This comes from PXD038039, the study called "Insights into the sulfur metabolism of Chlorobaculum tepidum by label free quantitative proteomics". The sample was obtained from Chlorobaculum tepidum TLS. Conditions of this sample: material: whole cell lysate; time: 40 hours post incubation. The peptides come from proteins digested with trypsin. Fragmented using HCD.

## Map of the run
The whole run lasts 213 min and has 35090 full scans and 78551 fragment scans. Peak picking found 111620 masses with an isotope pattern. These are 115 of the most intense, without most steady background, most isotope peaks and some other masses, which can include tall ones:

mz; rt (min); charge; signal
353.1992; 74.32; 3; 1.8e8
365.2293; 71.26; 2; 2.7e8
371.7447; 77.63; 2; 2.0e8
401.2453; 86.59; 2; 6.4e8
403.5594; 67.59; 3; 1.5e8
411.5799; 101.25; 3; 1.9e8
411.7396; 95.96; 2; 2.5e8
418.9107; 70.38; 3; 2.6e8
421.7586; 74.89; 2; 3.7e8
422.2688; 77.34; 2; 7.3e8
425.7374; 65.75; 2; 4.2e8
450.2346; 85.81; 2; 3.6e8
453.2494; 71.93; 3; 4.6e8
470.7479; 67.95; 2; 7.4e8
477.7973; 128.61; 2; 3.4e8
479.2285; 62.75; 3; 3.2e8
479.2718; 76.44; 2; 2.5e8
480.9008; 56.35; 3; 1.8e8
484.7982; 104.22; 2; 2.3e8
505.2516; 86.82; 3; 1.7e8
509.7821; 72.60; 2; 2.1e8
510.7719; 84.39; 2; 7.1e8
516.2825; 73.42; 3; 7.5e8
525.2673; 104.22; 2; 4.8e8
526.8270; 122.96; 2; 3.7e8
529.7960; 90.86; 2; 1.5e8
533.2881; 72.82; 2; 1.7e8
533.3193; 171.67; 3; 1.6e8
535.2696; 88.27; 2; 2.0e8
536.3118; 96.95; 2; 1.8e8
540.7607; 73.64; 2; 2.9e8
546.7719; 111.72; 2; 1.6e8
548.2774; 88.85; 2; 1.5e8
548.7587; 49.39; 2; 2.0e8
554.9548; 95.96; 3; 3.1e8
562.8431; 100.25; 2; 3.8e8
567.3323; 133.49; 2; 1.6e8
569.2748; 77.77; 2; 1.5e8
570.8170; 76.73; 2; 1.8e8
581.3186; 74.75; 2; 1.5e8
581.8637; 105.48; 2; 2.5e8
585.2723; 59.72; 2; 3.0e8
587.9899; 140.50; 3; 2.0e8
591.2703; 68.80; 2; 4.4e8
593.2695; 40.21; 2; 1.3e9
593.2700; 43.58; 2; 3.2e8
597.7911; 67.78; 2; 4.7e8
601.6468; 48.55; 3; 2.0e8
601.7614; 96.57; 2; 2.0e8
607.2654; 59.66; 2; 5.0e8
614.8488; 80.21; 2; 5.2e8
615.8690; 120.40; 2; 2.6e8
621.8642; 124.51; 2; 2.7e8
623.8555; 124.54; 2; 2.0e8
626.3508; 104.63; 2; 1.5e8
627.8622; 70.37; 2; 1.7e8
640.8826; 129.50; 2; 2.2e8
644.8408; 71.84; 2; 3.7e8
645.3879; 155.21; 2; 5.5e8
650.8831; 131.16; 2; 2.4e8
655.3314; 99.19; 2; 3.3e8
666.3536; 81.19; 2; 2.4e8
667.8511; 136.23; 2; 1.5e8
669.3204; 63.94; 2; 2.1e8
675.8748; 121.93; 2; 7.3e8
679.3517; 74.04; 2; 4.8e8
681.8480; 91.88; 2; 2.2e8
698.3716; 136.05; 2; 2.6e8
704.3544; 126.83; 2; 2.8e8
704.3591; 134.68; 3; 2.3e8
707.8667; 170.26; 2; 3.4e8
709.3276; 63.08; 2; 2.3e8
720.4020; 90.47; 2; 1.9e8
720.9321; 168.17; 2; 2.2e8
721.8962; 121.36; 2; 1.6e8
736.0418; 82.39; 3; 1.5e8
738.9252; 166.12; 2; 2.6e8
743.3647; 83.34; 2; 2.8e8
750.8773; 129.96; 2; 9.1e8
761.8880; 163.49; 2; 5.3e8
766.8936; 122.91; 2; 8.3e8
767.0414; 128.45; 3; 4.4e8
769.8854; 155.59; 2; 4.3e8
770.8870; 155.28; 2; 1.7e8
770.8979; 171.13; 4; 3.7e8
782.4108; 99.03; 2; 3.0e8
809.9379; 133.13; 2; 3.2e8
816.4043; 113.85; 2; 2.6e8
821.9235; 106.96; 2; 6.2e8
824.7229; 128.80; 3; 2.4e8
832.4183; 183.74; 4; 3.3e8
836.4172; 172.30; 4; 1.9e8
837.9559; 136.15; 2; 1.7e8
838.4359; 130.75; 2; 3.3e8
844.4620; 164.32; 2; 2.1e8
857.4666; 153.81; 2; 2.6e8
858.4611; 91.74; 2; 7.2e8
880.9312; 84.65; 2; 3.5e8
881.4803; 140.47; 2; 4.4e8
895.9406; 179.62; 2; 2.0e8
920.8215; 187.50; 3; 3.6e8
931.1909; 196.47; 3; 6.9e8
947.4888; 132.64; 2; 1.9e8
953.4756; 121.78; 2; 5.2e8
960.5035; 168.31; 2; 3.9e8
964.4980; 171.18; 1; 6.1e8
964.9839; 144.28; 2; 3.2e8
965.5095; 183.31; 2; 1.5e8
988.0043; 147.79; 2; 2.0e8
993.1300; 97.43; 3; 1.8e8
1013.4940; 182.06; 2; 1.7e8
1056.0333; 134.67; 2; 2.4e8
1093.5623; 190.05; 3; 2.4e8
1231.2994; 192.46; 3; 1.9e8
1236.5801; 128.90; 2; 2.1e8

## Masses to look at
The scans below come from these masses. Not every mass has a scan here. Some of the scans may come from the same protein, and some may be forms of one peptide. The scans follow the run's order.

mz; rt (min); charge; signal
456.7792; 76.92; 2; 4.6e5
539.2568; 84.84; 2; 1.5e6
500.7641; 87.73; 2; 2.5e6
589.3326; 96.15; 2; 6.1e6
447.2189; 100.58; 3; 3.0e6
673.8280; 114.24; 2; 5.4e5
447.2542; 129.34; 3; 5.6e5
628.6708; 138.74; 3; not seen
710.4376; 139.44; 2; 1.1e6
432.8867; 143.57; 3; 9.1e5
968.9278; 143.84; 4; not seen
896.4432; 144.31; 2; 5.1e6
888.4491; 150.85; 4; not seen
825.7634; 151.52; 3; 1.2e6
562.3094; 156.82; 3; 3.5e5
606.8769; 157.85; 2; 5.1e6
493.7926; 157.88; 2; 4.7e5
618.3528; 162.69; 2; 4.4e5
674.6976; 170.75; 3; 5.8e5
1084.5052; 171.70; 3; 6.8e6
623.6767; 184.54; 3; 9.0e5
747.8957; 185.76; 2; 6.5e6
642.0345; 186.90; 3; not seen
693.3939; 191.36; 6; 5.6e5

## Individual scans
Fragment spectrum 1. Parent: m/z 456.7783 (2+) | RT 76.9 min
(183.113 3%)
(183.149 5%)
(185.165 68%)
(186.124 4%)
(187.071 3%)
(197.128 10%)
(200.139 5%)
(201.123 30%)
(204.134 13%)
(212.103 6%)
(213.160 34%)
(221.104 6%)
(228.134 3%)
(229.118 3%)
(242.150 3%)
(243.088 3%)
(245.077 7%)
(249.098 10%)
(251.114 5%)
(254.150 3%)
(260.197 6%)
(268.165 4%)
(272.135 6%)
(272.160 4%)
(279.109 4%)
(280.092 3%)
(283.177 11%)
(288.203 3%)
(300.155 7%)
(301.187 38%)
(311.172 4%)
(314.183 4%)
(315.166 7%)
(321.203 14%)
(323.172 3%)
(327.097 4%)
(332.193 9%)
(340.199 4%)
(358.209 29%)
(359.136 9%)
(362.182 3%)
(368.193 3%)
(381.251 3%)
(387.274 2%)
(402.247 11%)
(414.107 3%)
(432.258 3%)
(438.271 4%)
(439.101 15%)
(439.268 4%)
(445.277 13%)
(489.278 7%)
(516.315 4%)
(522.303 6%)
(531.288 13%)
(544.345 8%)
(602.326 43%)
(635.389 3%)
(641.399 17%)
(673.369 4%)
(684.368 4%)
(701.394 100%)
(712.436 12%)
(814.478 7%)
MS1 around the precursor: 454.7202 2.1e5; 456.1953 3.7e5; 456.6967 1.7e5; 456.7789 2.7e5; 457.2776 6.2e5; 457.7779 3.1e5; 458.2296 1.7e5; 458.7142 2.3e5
Best match: SIAPVLQGK
Conf.: 0.99
Source protein: Precorrin-4 C11-methyltransferase/cobalamin biosynthesis protein (cbiGF, Q8KFE2)
Marked peaks: 183.113 b2-18, 186.124 y2-18, 201.123 b2, 204.134 y2, 254.150 b3-18, 272.160 b3, 314.183 y3-18, 315.166 y3-17, 321.203 y6^2, 332.193 y3, 445.277 y4, 544.345 y5, 641.399 y6, 712.436 y7
Likely also present: VIVAELNR, 2+, precursor 457.28. Ions: 213.160 b2, 402.247 y3, 531.288 y4, 602.326 y5, 701.394 y6, 814.478 y7

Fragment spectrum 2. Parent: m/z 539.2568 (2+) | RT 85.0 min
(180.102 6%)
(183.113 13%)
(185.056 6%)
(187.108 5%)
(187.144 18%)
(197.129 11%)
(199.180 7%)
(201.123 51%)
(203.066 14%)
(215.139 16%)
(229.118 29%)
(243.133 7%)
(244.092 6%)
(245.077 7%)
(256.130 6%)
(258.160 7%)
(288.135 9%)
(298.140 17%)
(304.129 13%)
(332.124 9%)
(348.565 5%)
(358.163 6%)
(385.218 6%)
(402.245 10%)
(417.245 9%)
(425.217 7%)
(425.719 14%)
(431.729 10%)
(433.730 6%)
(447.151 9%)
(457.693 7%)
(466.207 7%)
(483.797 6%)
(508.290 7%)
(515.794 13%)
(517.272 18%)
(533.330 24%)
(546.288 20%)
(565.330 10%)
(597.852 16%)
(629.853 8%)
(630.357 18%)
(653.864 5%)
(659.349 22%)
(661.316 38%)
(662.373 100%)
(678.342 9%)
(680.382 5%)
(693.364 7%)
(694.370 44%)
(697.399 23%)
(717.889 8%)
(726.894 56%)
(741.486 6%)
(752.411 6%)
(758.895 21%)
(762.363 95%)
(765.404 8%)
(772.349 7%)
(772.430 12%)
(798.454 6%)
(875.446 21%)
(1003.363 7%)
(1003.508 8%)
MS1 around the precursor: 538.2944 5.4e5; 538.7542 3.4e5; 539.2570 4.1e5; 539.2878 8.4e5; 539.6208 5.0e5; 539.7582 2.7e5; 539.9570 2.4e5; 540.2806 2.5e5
Best match: DSLTDELER
Conf.: 0.99
Source protein: Precorrin-4 C11-methyltransferase/cobalamin biosynthesis protein (cbiGF, Q8KFE2)
Marked peaks: 185.056 b2-18, 203.066 b2, 298.140 b3-18, 358.163 int. DEL, 417.245 y3, 546.288 y4, 661.316 y5, 762.363 y6, 875.446 y7

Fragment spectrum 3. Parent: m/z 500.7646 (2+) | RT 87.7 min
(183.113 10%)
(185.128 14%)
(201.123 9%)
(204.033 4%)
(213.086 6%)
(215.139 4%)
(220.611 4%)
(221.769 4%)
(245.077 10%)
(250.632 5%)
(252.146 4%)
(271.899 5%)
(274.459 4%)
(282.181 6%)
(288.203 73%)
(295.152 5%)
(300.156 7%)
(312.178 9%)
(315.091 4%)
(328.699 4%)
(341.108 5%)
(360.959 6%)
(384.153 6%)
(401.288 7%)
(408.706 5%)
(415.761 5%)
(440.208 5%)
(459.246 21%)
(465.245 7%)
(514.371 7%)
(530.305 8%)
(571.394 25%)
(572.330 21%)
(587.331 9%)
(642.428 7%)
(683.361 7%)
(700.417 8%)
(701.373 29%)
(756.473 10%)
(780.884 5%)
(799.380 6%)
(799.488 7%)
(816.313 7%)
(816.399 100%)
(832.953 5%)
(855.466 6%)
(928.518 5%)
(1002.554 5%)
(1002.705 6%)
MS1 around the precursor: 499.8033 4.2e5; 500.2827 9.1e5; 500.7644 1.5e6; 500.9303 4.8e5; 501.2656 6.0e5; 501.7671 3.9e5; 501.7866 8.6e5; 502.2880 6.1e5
Best match: AIDEIFHR
Conf.: 0.99
Source protein: dTDP-glucose 4,6-dehydratase (rfbB, Q8KFL8)
Marked peaks: 185.128 b2, 245.077 int. DE, 295.152 y2-17, 300.156 b3, 312.178 y2, 408.706 y6^2, 459.246 y3, 465.245 y7^2, 572.330 y4, 683.361 y5-18, 701.373 y5, 799.380 y6-17, 816.399 y6

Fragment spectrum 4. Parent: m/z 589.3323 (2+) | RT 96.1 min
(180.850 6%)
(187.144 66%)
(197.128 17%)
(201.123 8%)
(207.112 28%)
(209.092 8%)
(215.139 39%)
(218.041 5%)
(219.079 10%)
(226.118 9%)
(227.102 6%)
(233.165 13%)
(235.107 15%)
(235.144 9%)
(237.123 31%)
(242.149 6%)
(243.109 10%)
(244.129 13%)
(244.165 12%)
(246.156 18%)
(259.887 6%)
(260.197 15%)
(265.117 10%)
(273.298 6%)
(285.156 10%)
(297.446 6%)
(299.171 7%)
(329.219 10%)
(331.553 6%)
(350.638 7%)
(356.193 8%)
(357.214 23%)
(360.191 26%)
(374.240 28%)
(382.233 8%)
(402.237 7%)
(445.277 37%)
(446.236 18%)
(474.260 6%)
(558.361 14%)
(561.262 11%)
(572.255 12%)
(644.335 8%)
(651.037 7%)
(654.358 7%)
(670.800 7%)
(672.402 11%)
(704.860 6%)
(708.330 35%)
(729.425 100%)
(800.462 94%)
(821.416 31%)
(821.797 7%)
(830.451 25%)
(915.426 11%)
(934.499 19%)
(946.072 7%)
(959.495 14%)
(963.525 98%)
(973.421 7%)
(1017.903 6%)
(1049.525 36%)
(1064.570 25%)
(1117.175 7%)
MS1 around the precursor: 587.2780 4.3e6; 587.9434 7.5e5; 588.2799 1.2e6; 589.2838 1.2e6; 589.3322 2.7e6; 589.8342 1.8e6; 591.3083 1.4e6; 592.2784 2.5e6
Best match: LTYAGNLANLK
Conf.: 0.99
Source protein: dTDP-glucose 4,6-dehydratase (rfbB, Q8KFL8)
Marked peaks: 187.144 a2, 197.128 b2-18, 207.112 int. YA-28, 215.139 b2, 235.107 int. YA, 237.123 int. TY-28, 243.109 int. AGN, 260.197 y2, 265.117 int. TY, 285.156 int. GNL, 299.171 int. NLA, 356.193 int. AGNL, 357.214 y3-17, 360.191 b3-18, 374.240 y3, 445.277 y4, 558.361 y5, 672.402 y6, 729.425 y7, 800.462 y8, 963.525 y9, 1064.570 y10

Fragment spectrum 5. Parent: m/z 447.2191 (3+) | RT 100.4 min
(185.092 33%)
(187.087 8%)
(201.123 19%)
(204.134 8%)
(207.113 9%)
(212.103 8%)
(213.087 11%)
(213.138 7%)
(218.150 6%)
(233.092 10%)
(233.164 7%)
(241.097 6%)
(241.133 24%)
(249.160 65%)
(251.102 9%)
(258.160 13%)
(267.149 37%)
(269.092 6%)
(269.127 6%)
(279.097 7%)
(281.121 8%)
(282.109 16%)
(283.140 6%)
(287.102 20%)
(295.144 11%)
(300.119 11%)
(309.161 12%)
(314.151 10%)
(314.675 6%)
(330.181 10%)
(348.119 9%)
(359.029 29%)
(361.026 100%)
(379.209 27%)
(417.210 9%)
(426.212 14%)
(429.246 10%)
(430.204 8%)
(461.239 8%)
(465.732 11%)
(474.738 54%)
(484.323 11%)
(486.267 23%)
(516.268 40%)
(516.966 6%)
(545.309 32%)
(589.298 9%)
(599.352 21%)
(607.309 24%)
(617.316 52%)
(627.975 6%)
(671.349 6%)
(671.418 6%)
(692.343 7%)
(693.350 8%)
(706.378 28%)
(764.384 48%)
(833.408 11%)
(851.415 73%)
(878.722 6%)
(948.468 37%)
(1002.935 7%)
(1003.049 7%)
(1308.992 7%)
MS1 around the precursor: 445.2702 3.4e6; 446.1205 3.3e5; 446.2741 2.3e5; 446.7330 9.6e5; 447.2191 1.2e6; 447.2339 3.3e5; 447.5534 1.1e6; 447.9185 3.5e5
Best match: LYDPSFTHGFR
Conf.: 0.99
Source protein: Precorrin-4 C11-methyltransferase/cobalamin biosynthesis protein (cbiGF, Q8KFE2)
Marked peaks: 249.160 a2, 282.109 int. DPS-18, 300.119 int. DPS, 309.161 y5^2, 379.209 y3, 417.210 y7-18^2, 426.212 y7^2, 465.732 y8-18^2, 474.738 y8^2, 516.268 y4, 617.316 y5, 764.384 y6, 833.408 y7-18, 851.415 y7, 948.468 y8

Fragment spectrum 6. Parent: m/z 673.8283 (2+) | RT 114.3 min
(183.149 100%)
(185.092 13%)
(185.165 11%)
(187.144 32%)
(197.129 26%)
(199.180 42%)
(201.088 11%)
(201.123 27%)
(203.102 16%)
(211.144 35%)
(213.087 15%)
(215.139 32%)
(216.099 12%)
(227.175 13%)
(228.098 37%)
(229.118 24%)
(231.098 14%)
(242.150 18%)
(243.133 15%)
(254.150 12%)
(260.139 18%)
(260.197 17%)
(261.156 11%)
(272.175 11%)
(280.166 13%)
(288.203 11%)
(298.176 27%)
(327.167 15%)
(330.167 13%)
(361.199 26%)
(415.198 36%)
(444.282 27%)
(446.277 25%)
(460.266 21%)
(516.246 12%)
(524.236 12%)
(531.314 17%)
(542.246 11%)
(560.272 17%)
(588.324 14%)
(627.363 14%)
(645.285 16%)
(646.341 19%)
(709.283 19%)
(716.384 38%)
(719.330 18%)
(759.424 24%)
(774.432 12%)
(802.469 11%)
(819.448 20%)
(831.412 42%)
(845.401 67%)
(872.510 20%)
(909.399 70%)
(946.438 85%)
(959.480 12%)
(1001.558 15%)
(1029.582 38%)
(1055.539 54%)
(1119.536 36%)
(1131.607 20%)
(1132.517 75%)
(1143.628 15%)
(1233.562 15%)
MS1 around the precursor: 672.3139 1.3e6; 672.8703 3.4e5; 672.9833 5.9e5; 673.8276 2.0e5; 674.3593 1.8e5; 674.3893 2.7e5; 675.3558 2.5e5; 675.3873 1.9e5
Best match: LTWDDQQVWR
Conf.: 0.99
Source protein: Precorrin-4 C11-methyltransferase/cobalamin biosynthesis protein (cbiGF, Q8KFE2)
Marked peaks: 187.144 a2, 197.129 b2-18, 215.139 b2, 361.199 y2, 460.266 y3, 516.246 b4, 588.324 y4, 716.384 y5, 831.412 y6, 946.438 y7, 1132.517 y8, 1233.562 y9

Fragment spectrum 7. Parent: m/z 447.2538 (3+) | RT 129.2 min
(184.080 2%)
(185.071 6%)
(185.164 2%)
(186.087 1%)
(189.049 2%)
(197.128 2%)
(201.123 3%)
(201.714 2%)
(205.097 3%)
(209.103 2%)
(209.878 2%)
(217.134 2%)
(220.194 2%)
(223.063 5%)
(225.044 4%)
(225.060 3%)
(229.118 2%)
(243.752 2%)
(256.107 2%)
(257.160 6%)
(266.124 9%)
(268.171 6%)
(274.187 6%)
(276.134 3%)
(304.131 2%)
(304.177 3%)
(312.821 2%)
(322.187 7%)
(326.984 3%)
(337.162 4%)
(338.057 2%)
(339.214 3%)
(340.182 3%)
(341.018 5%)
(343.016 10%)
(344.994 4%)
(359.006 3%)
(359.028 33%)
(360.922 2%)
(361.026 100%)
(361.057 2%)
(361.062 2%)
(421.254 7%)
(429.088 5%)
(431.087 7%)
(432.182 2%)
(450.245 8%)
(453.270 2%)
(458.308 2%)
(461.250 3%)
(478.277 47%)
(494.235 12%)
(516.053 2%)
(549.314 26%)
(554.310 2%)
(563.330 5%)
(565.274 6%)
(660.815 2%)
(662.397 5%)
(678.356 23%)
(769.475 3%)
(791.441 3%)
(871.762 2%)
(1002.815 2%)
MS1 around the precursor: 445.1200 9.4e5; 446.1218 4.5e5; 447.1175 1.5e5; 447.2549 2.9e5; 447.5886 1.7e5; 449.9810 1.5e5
Best match: LAHQLDLAGFVR
Conf.: 0.99
Source protein: Carbamoyltransferase (hypF, Q8KBJ0)
Marked peaks: 257.160 y2-17, 274.187 y2, 276.134 int. AGF, 304.177 b3-18, 322.187 b3, 337.162 int. AHQ, 421.254 y3, 450.245 b4, 461.250 y4-17, 478.277 y4, 494.235 int. HQLD, 549.314 y5, 563.330 b5, 662.397 y6, 678.356 b6, 791.441 b7

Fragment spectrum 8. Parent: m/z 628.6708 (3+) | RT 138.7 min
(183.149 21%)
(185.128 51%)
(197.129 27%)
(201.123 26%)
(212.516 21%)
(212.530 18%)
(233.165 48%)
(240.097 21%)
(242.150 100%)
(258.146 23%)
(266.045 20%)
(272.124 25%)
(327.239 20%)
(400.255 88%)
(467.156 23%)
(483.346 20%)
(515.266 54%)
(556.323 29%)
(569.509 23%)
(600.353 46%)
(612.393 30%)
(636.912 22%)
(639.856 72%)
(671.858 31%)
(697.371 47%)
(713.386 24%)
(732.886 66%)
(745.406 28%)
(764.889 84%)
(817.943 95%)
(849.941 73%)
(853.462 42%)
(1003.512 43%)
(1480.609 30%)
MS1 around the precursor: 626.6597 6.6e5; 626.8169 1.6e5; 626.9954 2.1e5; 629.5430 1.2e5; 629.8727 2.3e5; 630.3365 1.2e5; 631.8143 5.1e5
Best match: LAGIADAFLM(ox)HDRPIAR picked at isotope +1
Conf.: 0.85
Source protein: Carbamoyltransferase (hypF, Q8KBJ0)
Marked peaks: 185.128 b2, 242.150 b3, 612.393 y5, 639.856 y11-64^2, 671.858 y11^2, 732.886 y13-64^2, 764.889 y13^2, 817.943 y15-64^2, 849.941 y15^2

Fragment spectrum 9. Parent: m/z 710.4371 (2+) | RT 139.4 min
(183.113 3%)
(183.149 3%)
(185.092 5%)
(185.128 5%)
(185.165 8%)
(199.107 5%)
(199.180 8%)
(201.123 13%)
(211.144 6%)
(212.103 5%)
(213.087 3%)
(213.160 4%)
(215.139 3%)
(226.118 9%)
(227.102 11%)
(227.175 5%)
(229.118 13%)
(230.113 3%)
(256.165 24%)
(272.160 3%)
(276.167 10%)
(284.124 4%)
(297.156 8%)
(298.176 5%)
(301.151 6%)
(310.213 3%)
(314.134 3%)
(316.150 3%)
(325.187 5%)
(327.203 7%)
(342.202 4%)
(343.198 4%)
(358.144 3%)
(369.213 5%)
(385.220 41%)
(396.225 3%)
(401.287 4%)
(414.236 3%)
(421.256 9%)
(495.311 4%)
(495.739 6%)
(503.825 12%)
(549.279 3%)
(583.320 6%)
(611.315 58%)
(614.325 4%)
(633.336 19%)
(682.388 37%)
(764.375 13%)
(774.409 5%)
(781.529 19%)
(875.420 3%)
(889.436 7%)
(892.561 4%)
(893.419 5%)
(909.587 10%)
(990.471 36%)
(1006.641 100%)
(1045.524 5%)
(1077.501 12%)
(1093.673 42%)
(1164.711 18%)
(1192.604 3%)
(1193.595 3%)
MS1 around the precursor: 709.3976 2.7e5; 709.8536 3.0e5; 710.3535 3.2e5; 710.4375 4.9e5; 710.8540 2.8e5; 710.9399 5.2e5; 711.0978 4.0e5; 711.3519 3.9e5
Best match: AALASPQAPIVLLR
Conf.: 0.90
Source protein: Carbamoyltransferase (hypF, Q8KBJ0)
Marked peaks: 256.165 b3, 272.160 int. LAS, 297.156 int. PQA, 310.213 int. PIV, 327.203 b4, 343.198 int. ALAS, 369.213 int. LASP, 396.225 b5-18, 401.287 y3, 414.236 b5, 495.311 y9-17^2, 503.825 y9^2, 781.529 y7, 892.561 y8-17, 909.587 y8, 1006.641 y9, 1093.673 y10, 1164.711 y11

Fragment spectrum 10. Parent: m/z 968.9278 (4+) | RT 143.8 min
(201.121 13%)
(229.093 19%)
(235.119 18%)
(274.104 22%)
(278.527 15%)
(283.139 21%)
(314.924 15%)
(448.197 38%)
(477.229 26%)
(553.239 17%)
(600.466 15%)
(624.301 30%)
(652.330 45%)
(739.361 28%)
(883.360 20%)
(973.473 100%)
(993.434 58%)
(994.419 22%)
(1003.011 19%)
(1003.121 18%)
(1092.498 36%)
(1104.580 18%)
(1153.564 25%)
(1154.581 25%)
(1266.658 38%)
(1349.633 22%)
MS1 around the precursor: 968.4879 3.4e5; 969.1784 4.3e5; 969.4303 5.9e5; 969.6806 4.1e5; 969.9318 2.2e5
Best match: FYHISTDEVYGSLGSEGMFSESTPYDPHSPYSASK
Conf.: 0.60
Source protein: dTDP-glucose 4,6-dehydratase (rfbB, Q8KFL8), if the peptide is right
Marked peaks: 201.121 int. IS, 235.119 int. PH, 274.104 int. GSE, 448.197 b3, 652.330 y6, 739.361 y7, 973.473 y9, 993.434 b8, 1092.498 b9
Likely also present: GNGVQDVLTSEVLFSQDK, 2+, precursor 968.49. Ions: 229.093 b3, 477.229 y4, 624.301 y5, 1266.658 y11

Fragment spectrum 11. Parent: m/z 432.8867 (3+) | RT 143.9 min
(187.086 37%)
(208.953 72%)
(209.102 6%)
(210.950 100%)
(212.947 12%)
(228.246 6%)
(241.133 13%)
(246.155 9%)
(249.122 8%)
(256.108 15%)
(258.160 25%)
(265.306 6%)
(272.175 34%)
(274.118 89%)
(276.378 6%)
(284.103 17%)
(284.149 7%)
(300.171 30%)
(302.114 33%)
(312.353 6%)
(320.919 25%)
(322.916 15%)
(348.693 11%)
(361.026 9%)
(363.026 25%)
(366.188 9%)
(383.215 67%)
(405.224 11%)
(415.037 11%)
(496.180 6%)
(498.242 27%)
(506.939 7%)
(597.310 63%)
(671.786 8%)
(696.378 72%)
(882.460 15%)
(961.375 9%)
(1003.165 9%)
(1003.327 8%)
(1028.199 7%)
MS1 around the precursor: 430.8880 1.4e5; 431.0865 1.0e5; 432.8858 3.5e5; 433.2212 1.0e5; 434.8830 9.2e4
Best match: DWLWVVDHAR
Conf.: 0.99
Source protein: dTDP-glucose 4,6-dehydratase (rfbB, Q8KFL8)
Marked peaks: 209.102 int. HA, 246.155 y2, 272.175 int. WL-28, 274.118 a2, 284.103 b2-18, 300.171 int. WL, 302.114 b2, 348.693 y6^2, 366.188 y3-17, 383.215 y3, 498.242 y4, 597.310 y5, 696.378 y6, 882.460 y7

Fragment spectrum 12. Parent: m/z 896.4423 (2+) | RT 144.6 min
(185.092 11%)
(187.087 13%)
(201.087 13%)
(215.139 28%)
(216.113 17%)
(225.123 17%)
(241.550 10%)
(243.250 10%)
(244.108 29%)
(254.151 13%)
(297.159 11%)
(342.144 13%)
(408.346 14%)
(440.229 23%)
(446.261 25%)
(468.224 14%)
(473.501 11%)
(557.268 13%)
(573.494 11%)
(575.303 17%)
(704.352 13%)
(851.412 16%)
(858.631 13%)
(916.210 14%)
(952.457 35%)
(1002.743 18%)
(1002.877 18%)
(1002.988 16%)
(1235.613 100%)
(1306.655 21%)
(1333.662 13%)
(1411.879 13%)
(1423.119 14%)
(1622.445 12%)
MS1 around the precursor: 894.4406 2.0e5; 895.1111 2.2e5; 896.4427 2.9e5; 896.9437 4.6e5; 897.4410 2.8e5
Best match: ELGWAPSVTFEEGLEK
Conf.: 0.90
Source protein: dTDP-glucose 4,6-dehydratase (rfbB, Q8KFL8)
Marked peaks: 185.092 int. PS, 215.139 a2, 216.113 int. GW-28, 225.123 b2-18, 244.108 int. GW, 446.261 y4, 468.224 b4-18, 557.268 b5, 575.303 y5, 704.352 y6, 851.412 y7, 952.457 y8, 1235.613 y11, 1306.655 y12

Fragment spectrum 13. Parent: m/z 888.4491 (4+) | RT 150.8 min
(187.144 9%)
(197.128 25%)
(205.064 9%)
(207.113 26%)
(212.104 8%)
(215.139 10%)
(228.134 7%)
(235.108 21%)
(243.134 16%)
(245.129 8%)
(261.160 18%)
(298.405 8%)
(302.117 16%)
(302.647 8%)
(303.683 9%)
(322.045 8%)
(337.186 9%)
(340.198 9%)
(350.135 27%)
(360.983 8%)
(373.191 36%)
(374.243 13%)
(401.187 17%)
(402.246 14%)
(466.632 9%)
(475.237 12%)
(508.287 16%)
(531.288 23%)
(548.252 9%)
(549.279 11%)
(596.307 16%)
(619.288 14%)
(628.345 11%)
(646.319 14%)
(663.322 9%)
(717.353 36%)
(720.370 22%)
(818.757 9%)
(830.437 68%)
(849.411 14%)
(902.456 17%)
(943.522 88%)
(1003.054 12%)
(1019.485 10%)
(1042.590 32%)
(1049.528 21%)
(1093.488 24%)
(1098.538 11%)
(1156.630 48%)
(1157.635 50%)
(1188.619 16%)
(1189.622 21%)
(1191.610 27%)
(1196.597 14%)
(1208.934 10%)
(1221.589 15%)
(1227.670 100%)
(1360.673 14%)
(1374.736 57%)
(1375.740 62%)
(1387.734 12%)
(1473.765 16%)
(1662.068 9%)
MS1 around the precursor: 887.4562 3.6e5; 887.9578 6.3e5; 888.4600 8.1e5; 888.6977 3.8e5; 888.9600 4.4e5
Best match: YADYTITNLDKLTYAGNLANLKDVESNPNYR picked at isotope +1
Conf.: 0.85
Source protein: dTDP-glucose 4,6-dehydratase (rfbB, Q8KFL8)
Marked peaks: 207.113 a2, 235.108 b2, 350.135 b3, 549.279 y4, 663.322 y5, 1093.488 y9, 1221.589 y10

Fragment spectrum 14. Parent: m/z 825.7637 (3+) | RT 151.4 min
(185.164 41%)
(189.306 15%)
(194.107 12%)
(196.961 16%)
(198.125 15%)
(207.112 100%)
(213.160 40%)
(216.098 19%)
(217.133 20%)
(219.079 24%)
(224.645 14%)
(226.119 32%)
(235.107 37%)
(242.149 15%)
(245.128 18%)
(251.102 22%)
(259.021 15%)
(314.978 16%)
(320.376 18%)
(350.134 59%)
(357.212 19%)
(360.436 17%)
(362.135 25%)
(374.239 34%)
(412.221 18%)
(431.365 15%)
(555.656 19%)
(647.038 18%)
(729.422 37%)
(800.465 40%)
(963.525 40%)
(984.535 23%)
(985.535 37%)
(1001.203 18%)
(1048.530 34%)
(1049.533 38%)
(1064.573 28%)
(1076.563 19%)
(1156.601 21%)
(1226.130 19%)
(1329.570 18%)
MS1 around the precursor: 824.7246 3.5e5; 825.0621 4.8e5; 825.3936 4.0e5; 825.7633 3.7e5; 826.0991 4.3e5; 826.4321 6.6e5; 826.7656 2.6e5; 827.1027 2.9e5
Compared with scan 4, this peptide measures about 1297.62 Da heavier. Recurring here: scan 4's y3, y7, y8, y9 and y10.
Best match: YADYTITNLDKLTYAGNLANLK
Conf.: 0.90
Source protein: dTDP-glucose 4,6-dehydratase (rfbB, Q8KFL8)
Marked peaks: 207.112 a2, 235.107 b2, 350.134 b3, 357.212 y3-17, 374.239 y3, 729.422 y7, 800.465 y8, 963.525 y9, 1064.573 y10, 1156.601 y21^2

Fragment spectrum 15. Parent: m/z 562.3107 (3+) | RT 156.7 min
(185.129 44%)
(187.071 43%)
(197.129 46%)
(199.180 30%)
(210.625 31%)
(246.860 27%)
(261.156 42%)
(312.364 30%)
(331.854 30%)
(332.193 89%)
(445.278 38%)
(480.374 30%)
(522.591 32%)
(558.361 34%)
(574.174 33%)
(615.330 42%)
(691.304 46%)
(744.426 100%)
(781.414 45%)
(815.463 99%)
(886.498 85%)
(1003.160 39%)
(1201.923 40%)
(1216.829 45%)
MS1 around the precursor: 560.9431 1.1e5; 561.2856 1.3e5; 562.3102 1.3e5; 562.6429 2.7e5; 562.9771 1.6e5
Best match: LAVGDEITAAGELLAGGK
Conf.: 0.99
Source protein: Carbamoyltransferase (hypF, Q8KBJ0)
Marked peaks: 185.129 b2, 187.071 int. GE, 261.156 y3, 332.193 y4, 445.278 y5, 558.361 y6, 744.426 y8, 781.414 b8-18, 815.463 y9, 886.498 y10

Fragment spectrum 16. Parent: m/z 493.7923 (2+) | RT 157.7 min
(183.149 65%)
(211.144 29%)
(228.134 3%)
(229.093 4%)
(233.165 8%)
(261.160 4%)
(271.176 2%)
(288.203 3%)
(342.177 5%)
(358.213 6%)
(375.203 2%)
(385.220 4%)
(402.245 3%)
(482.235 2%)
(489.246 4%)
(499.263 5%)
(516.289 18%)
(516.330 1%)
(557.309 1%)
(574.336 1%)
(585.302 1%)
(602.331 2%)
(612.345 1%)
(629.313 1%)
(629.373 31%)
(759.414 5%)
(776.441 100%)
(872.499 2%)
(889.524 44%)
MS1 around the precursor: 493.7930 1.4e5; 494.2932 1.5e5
Best match: PLFINNIR
Conf.: 0.99
Source protein: dTDP-glucose 4,6-dehydratase (rfbB, Q8KFL8)
Marked peaks: 183.149 a2, 211.144 b2, 228.134 int. IN, 229.093 int. NN, 233.165 int. LF-28, 261.160 int. LF, 271.176 y2-17, 288.203 y2, 342.177 int. INN, 358.213 b3, 375.203 int. FIN, 385.220 y3-17, 402.245 y3, 489.246 int. FINN, 499.263 y4-17, 516.289 y4, 612.345 y5-17, 629.373 y5, 759.414 y6-17, 776.441 y6, 872.499 y7-17, 889.524 y7

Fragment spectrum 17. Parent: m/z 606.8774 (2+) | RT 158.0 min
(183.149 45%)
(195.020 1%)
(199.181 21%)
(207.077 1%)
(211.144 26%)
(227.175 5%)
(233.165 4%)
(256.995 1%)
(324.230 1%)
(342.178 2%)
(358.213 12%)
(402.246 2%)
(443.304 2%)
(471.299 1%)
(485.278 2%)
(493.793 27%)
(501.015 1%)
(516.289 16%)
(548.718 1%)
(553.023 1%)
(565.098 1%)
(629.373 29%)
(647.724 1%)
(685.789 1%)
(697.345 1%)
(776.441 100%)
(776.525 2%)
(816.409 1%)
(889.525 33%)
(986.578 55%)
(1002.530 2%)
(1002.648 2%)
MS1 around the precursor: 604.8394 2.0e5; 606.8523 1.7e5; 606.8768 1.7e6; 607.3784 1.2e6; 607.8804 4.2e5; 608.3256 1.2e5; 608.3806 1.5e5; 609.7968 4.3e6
Compared with scan 16, the neutral mass is about 226.17 Da heavier. The two peak together, so the shorter may have broken off the longer in the ion source. Shared peaks include scan 16's y3, y4, y5, y6 and y7.
Best match: LIPLFINNIR
Conf.: 0.99
Source protein: dTDP-glucose 4,6-dehydratase (rfbB, Q8KFL8)
Marked peaks: 183.149 int. IP-28, 199.181 a2, 211.144 int. IP, 227.175 b2, 324.230 b3, 342.178 int. INN, 358.213 int. PLF, 402.246 y3, 471.299 int. IPLF, 485.278 y8-17^2, 493.793 y8^2, 516.289 y4, 629.373 y5, 776.441 y6, 889.525 y7, 986.578 y8

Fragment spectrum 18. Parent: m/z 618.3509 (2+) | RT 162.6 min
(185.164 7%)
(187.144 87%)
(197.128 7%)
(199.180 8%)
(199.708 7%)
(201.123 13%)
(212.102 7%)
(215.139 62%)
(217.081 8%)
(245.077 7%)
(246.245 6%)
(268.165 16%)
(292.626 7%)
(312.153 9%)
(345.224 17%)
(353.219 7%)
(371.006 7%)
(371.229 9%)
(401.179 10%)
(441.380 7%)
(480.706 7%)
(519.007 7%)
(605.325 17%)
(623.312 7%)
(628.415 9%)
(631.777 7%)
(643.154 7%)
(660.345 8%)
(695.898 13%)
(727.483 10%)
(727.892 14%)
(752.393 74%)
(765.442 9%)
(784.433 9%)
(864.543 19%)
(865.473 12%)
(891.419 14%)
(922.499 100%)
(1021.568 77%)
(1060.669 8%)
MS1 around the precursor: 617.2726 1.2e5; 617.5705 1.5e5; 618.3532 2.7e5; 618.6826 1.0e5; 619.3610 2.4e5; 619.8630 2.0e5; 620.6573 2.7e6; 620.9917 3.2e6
Best match: TLVGIFSEITR
Conf.: 0.99
Source protein: Carbamoyltransferase (hypF, Q8KBJ0)
Marked peaks: 187.144 a2, 197.128 b2-18, 215.139 b2, 217.081 int. SE, 353.219 b4-18, 371.229 b4, 605.325 y5, 752.393 y6, 865.473 y7, 922.499 y8, 1021.568 y9

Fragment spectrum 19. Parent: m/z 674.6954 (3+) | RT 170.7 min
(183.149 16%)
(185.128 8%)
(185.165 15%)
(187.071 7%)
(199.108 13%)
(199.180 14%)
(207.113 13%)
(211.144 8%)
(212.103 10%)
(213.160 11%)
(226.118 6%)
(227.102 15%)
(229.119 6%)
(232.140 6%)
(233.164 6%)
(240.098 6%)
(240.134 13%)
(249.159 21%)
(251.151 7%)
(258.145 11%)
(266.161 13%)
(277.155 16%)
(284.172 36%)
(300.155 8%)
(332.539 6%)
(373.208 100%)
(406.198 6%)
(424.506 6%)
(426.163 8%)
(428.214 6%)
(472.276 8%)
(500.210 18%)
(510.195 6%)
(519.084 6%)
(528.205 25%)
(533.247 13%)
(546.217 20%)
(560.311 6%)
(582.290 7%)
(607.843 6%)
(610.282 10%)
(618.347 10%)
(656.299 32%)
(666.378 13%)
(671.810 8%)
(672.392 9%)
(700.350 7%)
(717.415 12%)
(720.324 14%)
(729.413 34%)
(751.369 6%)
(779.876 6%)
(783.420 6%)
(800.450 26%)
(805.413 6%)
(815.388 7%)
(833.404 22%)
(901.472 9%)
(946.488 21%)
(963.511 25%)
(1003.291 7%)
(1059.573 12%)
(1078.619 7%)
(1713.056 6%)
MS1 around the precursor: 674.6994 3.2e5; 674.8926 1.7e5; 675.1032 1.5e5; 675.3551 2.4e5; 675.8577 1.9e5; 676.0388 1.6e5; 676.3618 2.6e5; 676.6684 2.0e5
Best match: YLEQADLILYAGSLVPEK
Conf.: 0.99
Source protein: Precorrin-4 C11-methyltransferase/cobalamin biosynthesis protein (cbiGF, Q8KFE2)
Marked peaks: 185.165 int. LV-28, 187.071 int. AD, 199.108 int. PE-28, 213.160 int. LV, 227.102 int. PE, 229.119 int. DL, 249.159 a2, 258.145 y2-18, 277.155 b2, 300.155 int. ADL, 373.208 y3, 406.198 b3, 428.214 int. QADL, 472.276 y4, 672.392 y6, 720.324 b6, 729.413 y7, 783.420 y8-17, 800.450 y8, 805.413 a7, 815.388 b7-18, 833.404 b7, 946.488 b8, 963.511 y9, 1059.573 b9

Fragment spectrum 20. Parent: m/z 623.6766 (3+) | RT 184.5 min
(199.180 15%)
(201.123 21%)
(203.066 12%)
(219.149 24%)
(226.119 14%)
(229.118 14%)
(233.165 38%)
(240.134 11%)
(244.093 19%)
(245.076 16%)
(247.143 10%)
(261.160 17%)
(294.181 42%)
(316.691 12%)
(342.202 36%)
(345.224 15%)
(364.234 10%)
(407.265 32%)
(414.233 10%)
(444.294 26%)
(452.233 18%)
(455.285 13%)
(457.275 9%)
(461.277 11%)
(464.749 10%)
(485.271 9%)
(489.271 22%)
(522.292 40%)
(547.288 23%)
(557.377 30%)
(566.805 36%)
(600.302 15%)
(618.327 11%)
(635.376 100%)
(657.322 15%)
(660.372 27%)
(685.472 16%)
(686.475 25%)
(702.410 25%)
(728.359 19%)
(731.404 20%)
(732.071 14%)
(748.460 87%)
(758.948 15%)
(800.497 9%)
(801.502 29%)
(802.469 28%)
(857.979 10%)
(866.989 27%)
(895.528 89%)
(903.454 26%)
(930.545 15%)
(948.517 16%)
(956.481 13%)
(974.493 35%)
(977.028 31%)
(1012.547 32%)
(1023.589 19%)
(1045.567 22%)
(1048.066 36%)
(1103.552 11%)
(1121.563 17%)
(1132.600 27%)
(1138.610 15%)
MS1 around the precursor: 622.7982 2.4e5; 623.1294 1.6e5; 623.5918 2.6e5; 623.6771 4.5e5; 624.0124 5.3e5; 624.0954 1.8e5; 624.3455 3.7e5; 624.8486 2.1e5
Best match: FVKGDIADGAFLLDLFK
Conf.: 0.99
Source protein: dTDP-glucose 4,6-dehydratase (rfbB, Q8KFL8)
Marked peaks: 201.123 int. DI-28, 219.149 a2, 229.118 int. DI, 233.165 int. FL-28, 244.093 int. ADG, 247.143 b2, 261.160 int. FL, 294.181 y2, 342.202 int. LLD, 407.265 y3, 414.233 int. KGDI, 452.233 b9^2, 455.285 int. LLDL, 489.271 int. FLLD, 522.292 y4, 547.288 b5, 635.376 y5, 660.372 b6, 731.404 b7, 748.460 y6, 895.528 y7, 903.454 b9, 956.481 b10-18, 974.493 b10, 1023.589 y9, 1103.552 b11-18, 1121.563 b11, 1138.610 y10

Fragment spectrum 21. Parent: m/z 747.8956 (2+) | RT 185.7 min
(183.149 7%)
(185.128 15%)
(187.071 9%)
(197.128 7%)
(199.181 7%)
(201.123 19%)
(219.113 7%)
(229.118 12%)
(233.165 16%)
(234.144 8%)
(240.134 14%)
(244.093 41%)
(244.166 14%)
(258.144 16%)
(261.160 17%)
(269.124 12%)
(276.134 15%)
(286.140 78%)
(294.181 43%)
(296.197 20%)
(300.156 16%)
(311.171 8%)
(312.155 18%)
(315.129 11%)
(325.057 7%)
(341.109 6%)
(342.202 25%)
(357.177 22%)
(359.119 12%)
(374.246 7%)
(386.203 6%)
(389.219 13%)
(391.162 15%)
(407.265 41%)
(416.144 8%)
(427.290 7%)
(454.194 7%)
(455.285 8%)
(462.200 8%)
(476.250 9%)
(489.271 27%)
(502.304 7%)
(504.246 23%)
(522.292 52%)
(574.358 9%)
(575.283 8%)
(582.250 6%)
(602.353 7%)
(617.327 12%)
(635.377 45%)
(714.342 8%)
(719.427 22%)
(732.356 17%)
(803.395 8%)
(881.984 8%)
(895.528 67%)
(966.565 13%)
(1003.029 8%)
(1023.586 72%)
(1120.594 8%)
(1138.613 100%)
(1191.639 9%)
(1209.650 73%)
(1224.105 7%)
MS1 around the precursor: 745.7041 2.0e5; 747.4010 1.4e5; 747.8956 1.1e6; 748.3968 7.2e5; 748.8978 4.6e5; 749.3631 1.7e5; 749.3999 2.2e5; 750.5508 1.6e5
Relative to scan 20, this peptide measures about 374.23 Da lighter. Shared peaks include that scan's y2, y3, y4, y5, y7, y9 and y10. Moved by the same mass: that scan's b6 to 286.140 (b3 here), b7 to 357.177 (b4 here).
Best match: GDIADGAFLLDLFK
Conf.: 0.99
Source protein: dTDP-glucose 4,6-dehydratase (rfbB, Q8KFL8)
Marked peaks: 185.128 int. IA, 187.071 int. AD, 201.123 int. DI-28, 219.113 int. AF, 229.118 int. DI, 233.165 int. FL-28, 244.093 int. ADG, 258.144 a3, 261.160 int. FL, 276.134 int. GAF, 286.140 b3, 294.181 y2, 300.156 int. DIA, 315.129 int. ADGA, 342.202 int. LLD, 357.177 b4, 374.246 int. FLL, 389.219 int. GAFL, 391.162 int. DGAF, 407.265 y3, 454.194 b5-18, 455.285 int. LLDL, 489.271 int. FLLD, 522.292 y4, 582.250 b7-18, 635.377 y5, 895.528 y7, 966.565 y8, 1023.586 y9, 1120.594 y10-18, 1138.613 y10, 1191.639 y11-18, 1209.650 y11

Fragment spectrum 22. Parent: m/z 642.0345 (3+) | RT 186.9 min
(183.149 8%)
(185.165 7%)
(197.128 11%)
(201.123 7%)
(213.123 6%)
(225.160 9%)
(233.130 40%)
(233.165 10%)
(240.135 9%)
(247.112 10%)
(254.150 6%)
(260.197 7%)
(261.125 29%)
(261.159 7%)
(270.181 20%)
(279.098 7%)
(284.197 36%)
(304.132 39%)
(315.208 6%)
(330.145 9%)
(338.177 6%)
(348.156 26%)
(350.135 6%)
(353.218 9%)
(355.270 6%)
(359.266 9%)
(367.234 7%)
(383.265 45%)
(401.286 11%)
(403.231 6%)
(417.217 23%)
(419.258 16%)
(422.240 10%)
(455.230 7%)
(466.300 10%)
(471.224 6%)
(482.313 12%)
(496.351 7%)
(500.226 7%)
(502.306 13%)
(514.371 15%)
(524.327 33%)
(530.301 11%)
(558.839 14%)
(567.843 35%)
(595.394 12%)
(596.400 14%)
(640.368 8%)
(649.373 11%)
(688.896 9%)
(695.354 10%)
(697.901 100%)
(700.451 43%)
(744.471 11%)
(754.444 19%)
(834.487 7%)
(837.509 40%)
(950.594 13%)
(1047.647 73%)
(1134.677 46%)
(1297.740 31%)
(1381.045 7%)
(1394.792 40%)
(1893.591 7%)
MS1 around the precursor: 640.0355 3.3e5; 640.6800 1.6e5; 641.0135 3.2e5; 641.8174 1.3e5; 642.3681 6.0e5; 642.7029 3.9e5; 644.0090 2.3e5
Best match: LGVM(ox)LPYSPLHWLLLR
Conf.: 0.99
Source protein: Carbamoyltransferase (hypF, Q8KBJ0)
Marked peaks: 233.130 int. M(ox)L-28, 247.112 int. VM(ox), 261.125 int. M(ox)L, 270.181 b3, 304.132 int. GVM(ox), 330.145 int. PYS-18, 348.156 int. PYS, 353.218 b4-64, 401.286 y3, 417.217 b4, 419.258 y6^2, 466.300 b5-64, 502.306 a5, 514.371 y4, 524.327 y8^2, 530.301 b5, 558.839 y9-18^2, 567.843 y9^2, 640.368 y10-18^2, 649.373 y10^2, 688.896 y11-18^2, 695.354 int. PYSPLH, 697.901 y11^2, 700.451 y5, 754.444 y12^2, 837.509 y6, 950.594 y7, 1047.647 y8, 1134.677 y9, 1297.740 y10, 1394.792 y11

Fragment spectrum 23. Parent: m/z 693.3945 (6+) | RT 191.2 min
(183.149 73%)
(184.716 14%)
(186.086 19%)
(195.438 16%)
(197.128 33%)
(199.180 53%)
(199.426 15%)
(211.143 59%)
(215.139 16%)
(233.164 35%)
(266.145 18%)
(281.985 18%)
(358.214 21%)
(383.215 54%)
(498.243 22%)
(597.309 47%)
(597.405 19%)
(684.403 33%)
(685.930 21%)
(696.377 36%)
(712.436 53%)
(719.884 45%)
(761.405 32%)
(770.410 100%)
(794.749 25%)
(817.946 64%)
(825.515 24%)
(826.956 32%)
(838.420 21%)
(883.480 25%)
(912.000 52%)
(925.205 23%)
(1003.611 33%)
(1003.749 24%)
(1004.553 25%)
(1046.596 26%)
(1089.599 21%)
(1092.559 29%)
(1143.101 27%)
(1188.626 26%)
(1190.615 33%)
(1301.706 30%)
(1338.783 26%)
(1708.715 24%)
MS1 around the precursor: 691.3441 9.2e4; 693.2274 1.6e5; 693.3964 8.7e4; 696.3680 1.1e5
Best match: LIPLFINNIRLEKPLPVYGQGLNVRDWLWVVDHAR picked at isotope +1
Conf.: 0.55
Source protein: dTDP-glucose 4,6-dehydratase (rfbB, Q8KFL8), if the peptide is right
Marked peaks: 199.180 a2, 383.215 y3, 498.243 y4, 597.309 y5, 696.377 y6, 1092.559 y18^2, 1190.615 y20^2

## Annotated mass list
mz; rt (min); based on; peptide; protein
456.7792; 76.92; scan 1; SIAPVLQGK; cbiGF
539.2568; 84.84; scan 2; DSLTDELER; cbiGF
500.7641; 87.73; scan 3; AIDEIFHR; rfbB
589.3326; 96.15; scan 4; LTYAGNLANLK; rfbB
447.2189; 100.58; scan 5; LYDPSFTHGFR; cbiGF
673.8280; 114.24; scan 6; LTWDDQQVWR; cbiGF
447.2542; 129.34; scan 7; LAHQLDLAGFVR; hypF
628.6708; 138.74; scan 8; LAGIADAFLM(ox)HDRPIAR picked at isotope +1; hypF
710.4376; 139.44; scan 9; AALASPQAPIVLLR; hypF
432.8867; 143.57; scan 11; DWLWVVDHAR; rfbB
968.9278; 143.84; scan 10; FYHISTDEVYGSLGSEGMFSESTPYDPHSPYSASK (uncertain); rfbB, if the peptide is right
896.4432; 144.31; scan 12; ELGWAPSVTFEEGLEK; rfbB
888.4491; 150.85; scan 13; YADYTITNLDKLTYAGNLANLKDVESNPNYR picked at isotope +1; rfbB
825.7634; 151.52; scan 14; YADYTITNLDKLTYAGNLANLK; rfbB
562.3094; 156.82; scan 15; LAVGDEITAAGELLAGGK; hypF
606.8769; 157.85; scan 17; LIPLFINNIR; rfbB
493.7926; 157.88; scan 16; PLFINNIR; rfbB
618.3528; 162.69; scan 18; TLVGIFSEITR; hypF
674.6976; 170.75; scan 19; YLEQADLILYAGSLVPEK; cbiGF
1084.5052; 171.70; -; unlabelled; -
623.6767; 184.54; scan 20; FVKGDIADGAFLLDLFK; rfbB
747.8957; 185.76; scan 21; GDIADGAFLLDLFK; rfbB
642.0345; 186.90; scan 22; LGVM(ox)LPYSPLHWLLLR; hypF
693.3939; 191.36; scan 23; LIPLFINNIRLEKPLPVYGQGLNVRDWLWVVDHAR picked at isotope +1 (uncertain); rfbB, if the peptide is right

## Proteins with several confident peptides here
- Scans 1, 2, 5, 6 and 19: 5 peptides of Precorrin-4 C11-methyltransferase/cobalamin biosynthesis protein (cbiGF, Q8KFE2). These scans cover residues 76-84, 183-191, 395-412, 564-573 and 609-619 of its 624 residues.
- Scans 3, 4, 11, 12, 13, 14, 16, 17, 20 and 21: 10 peptides of dTDP-glucose 4,6-dehydratase (rfbB, Q8KFL8). These scans cover residues 24-71, 195-204, 220-237 and 303-318 of its 349 residues. Scans 10 and 23 may belong here too.
- Scans 7, 8, 9, 15, 18 and 22: 6 peptides of Carbamoyltransferase (hypF, Q8KBJ0). These scans cover residues 39-50, 213-230, 288-301, 319-334, 363-379 and 692-702 of its 774 residues.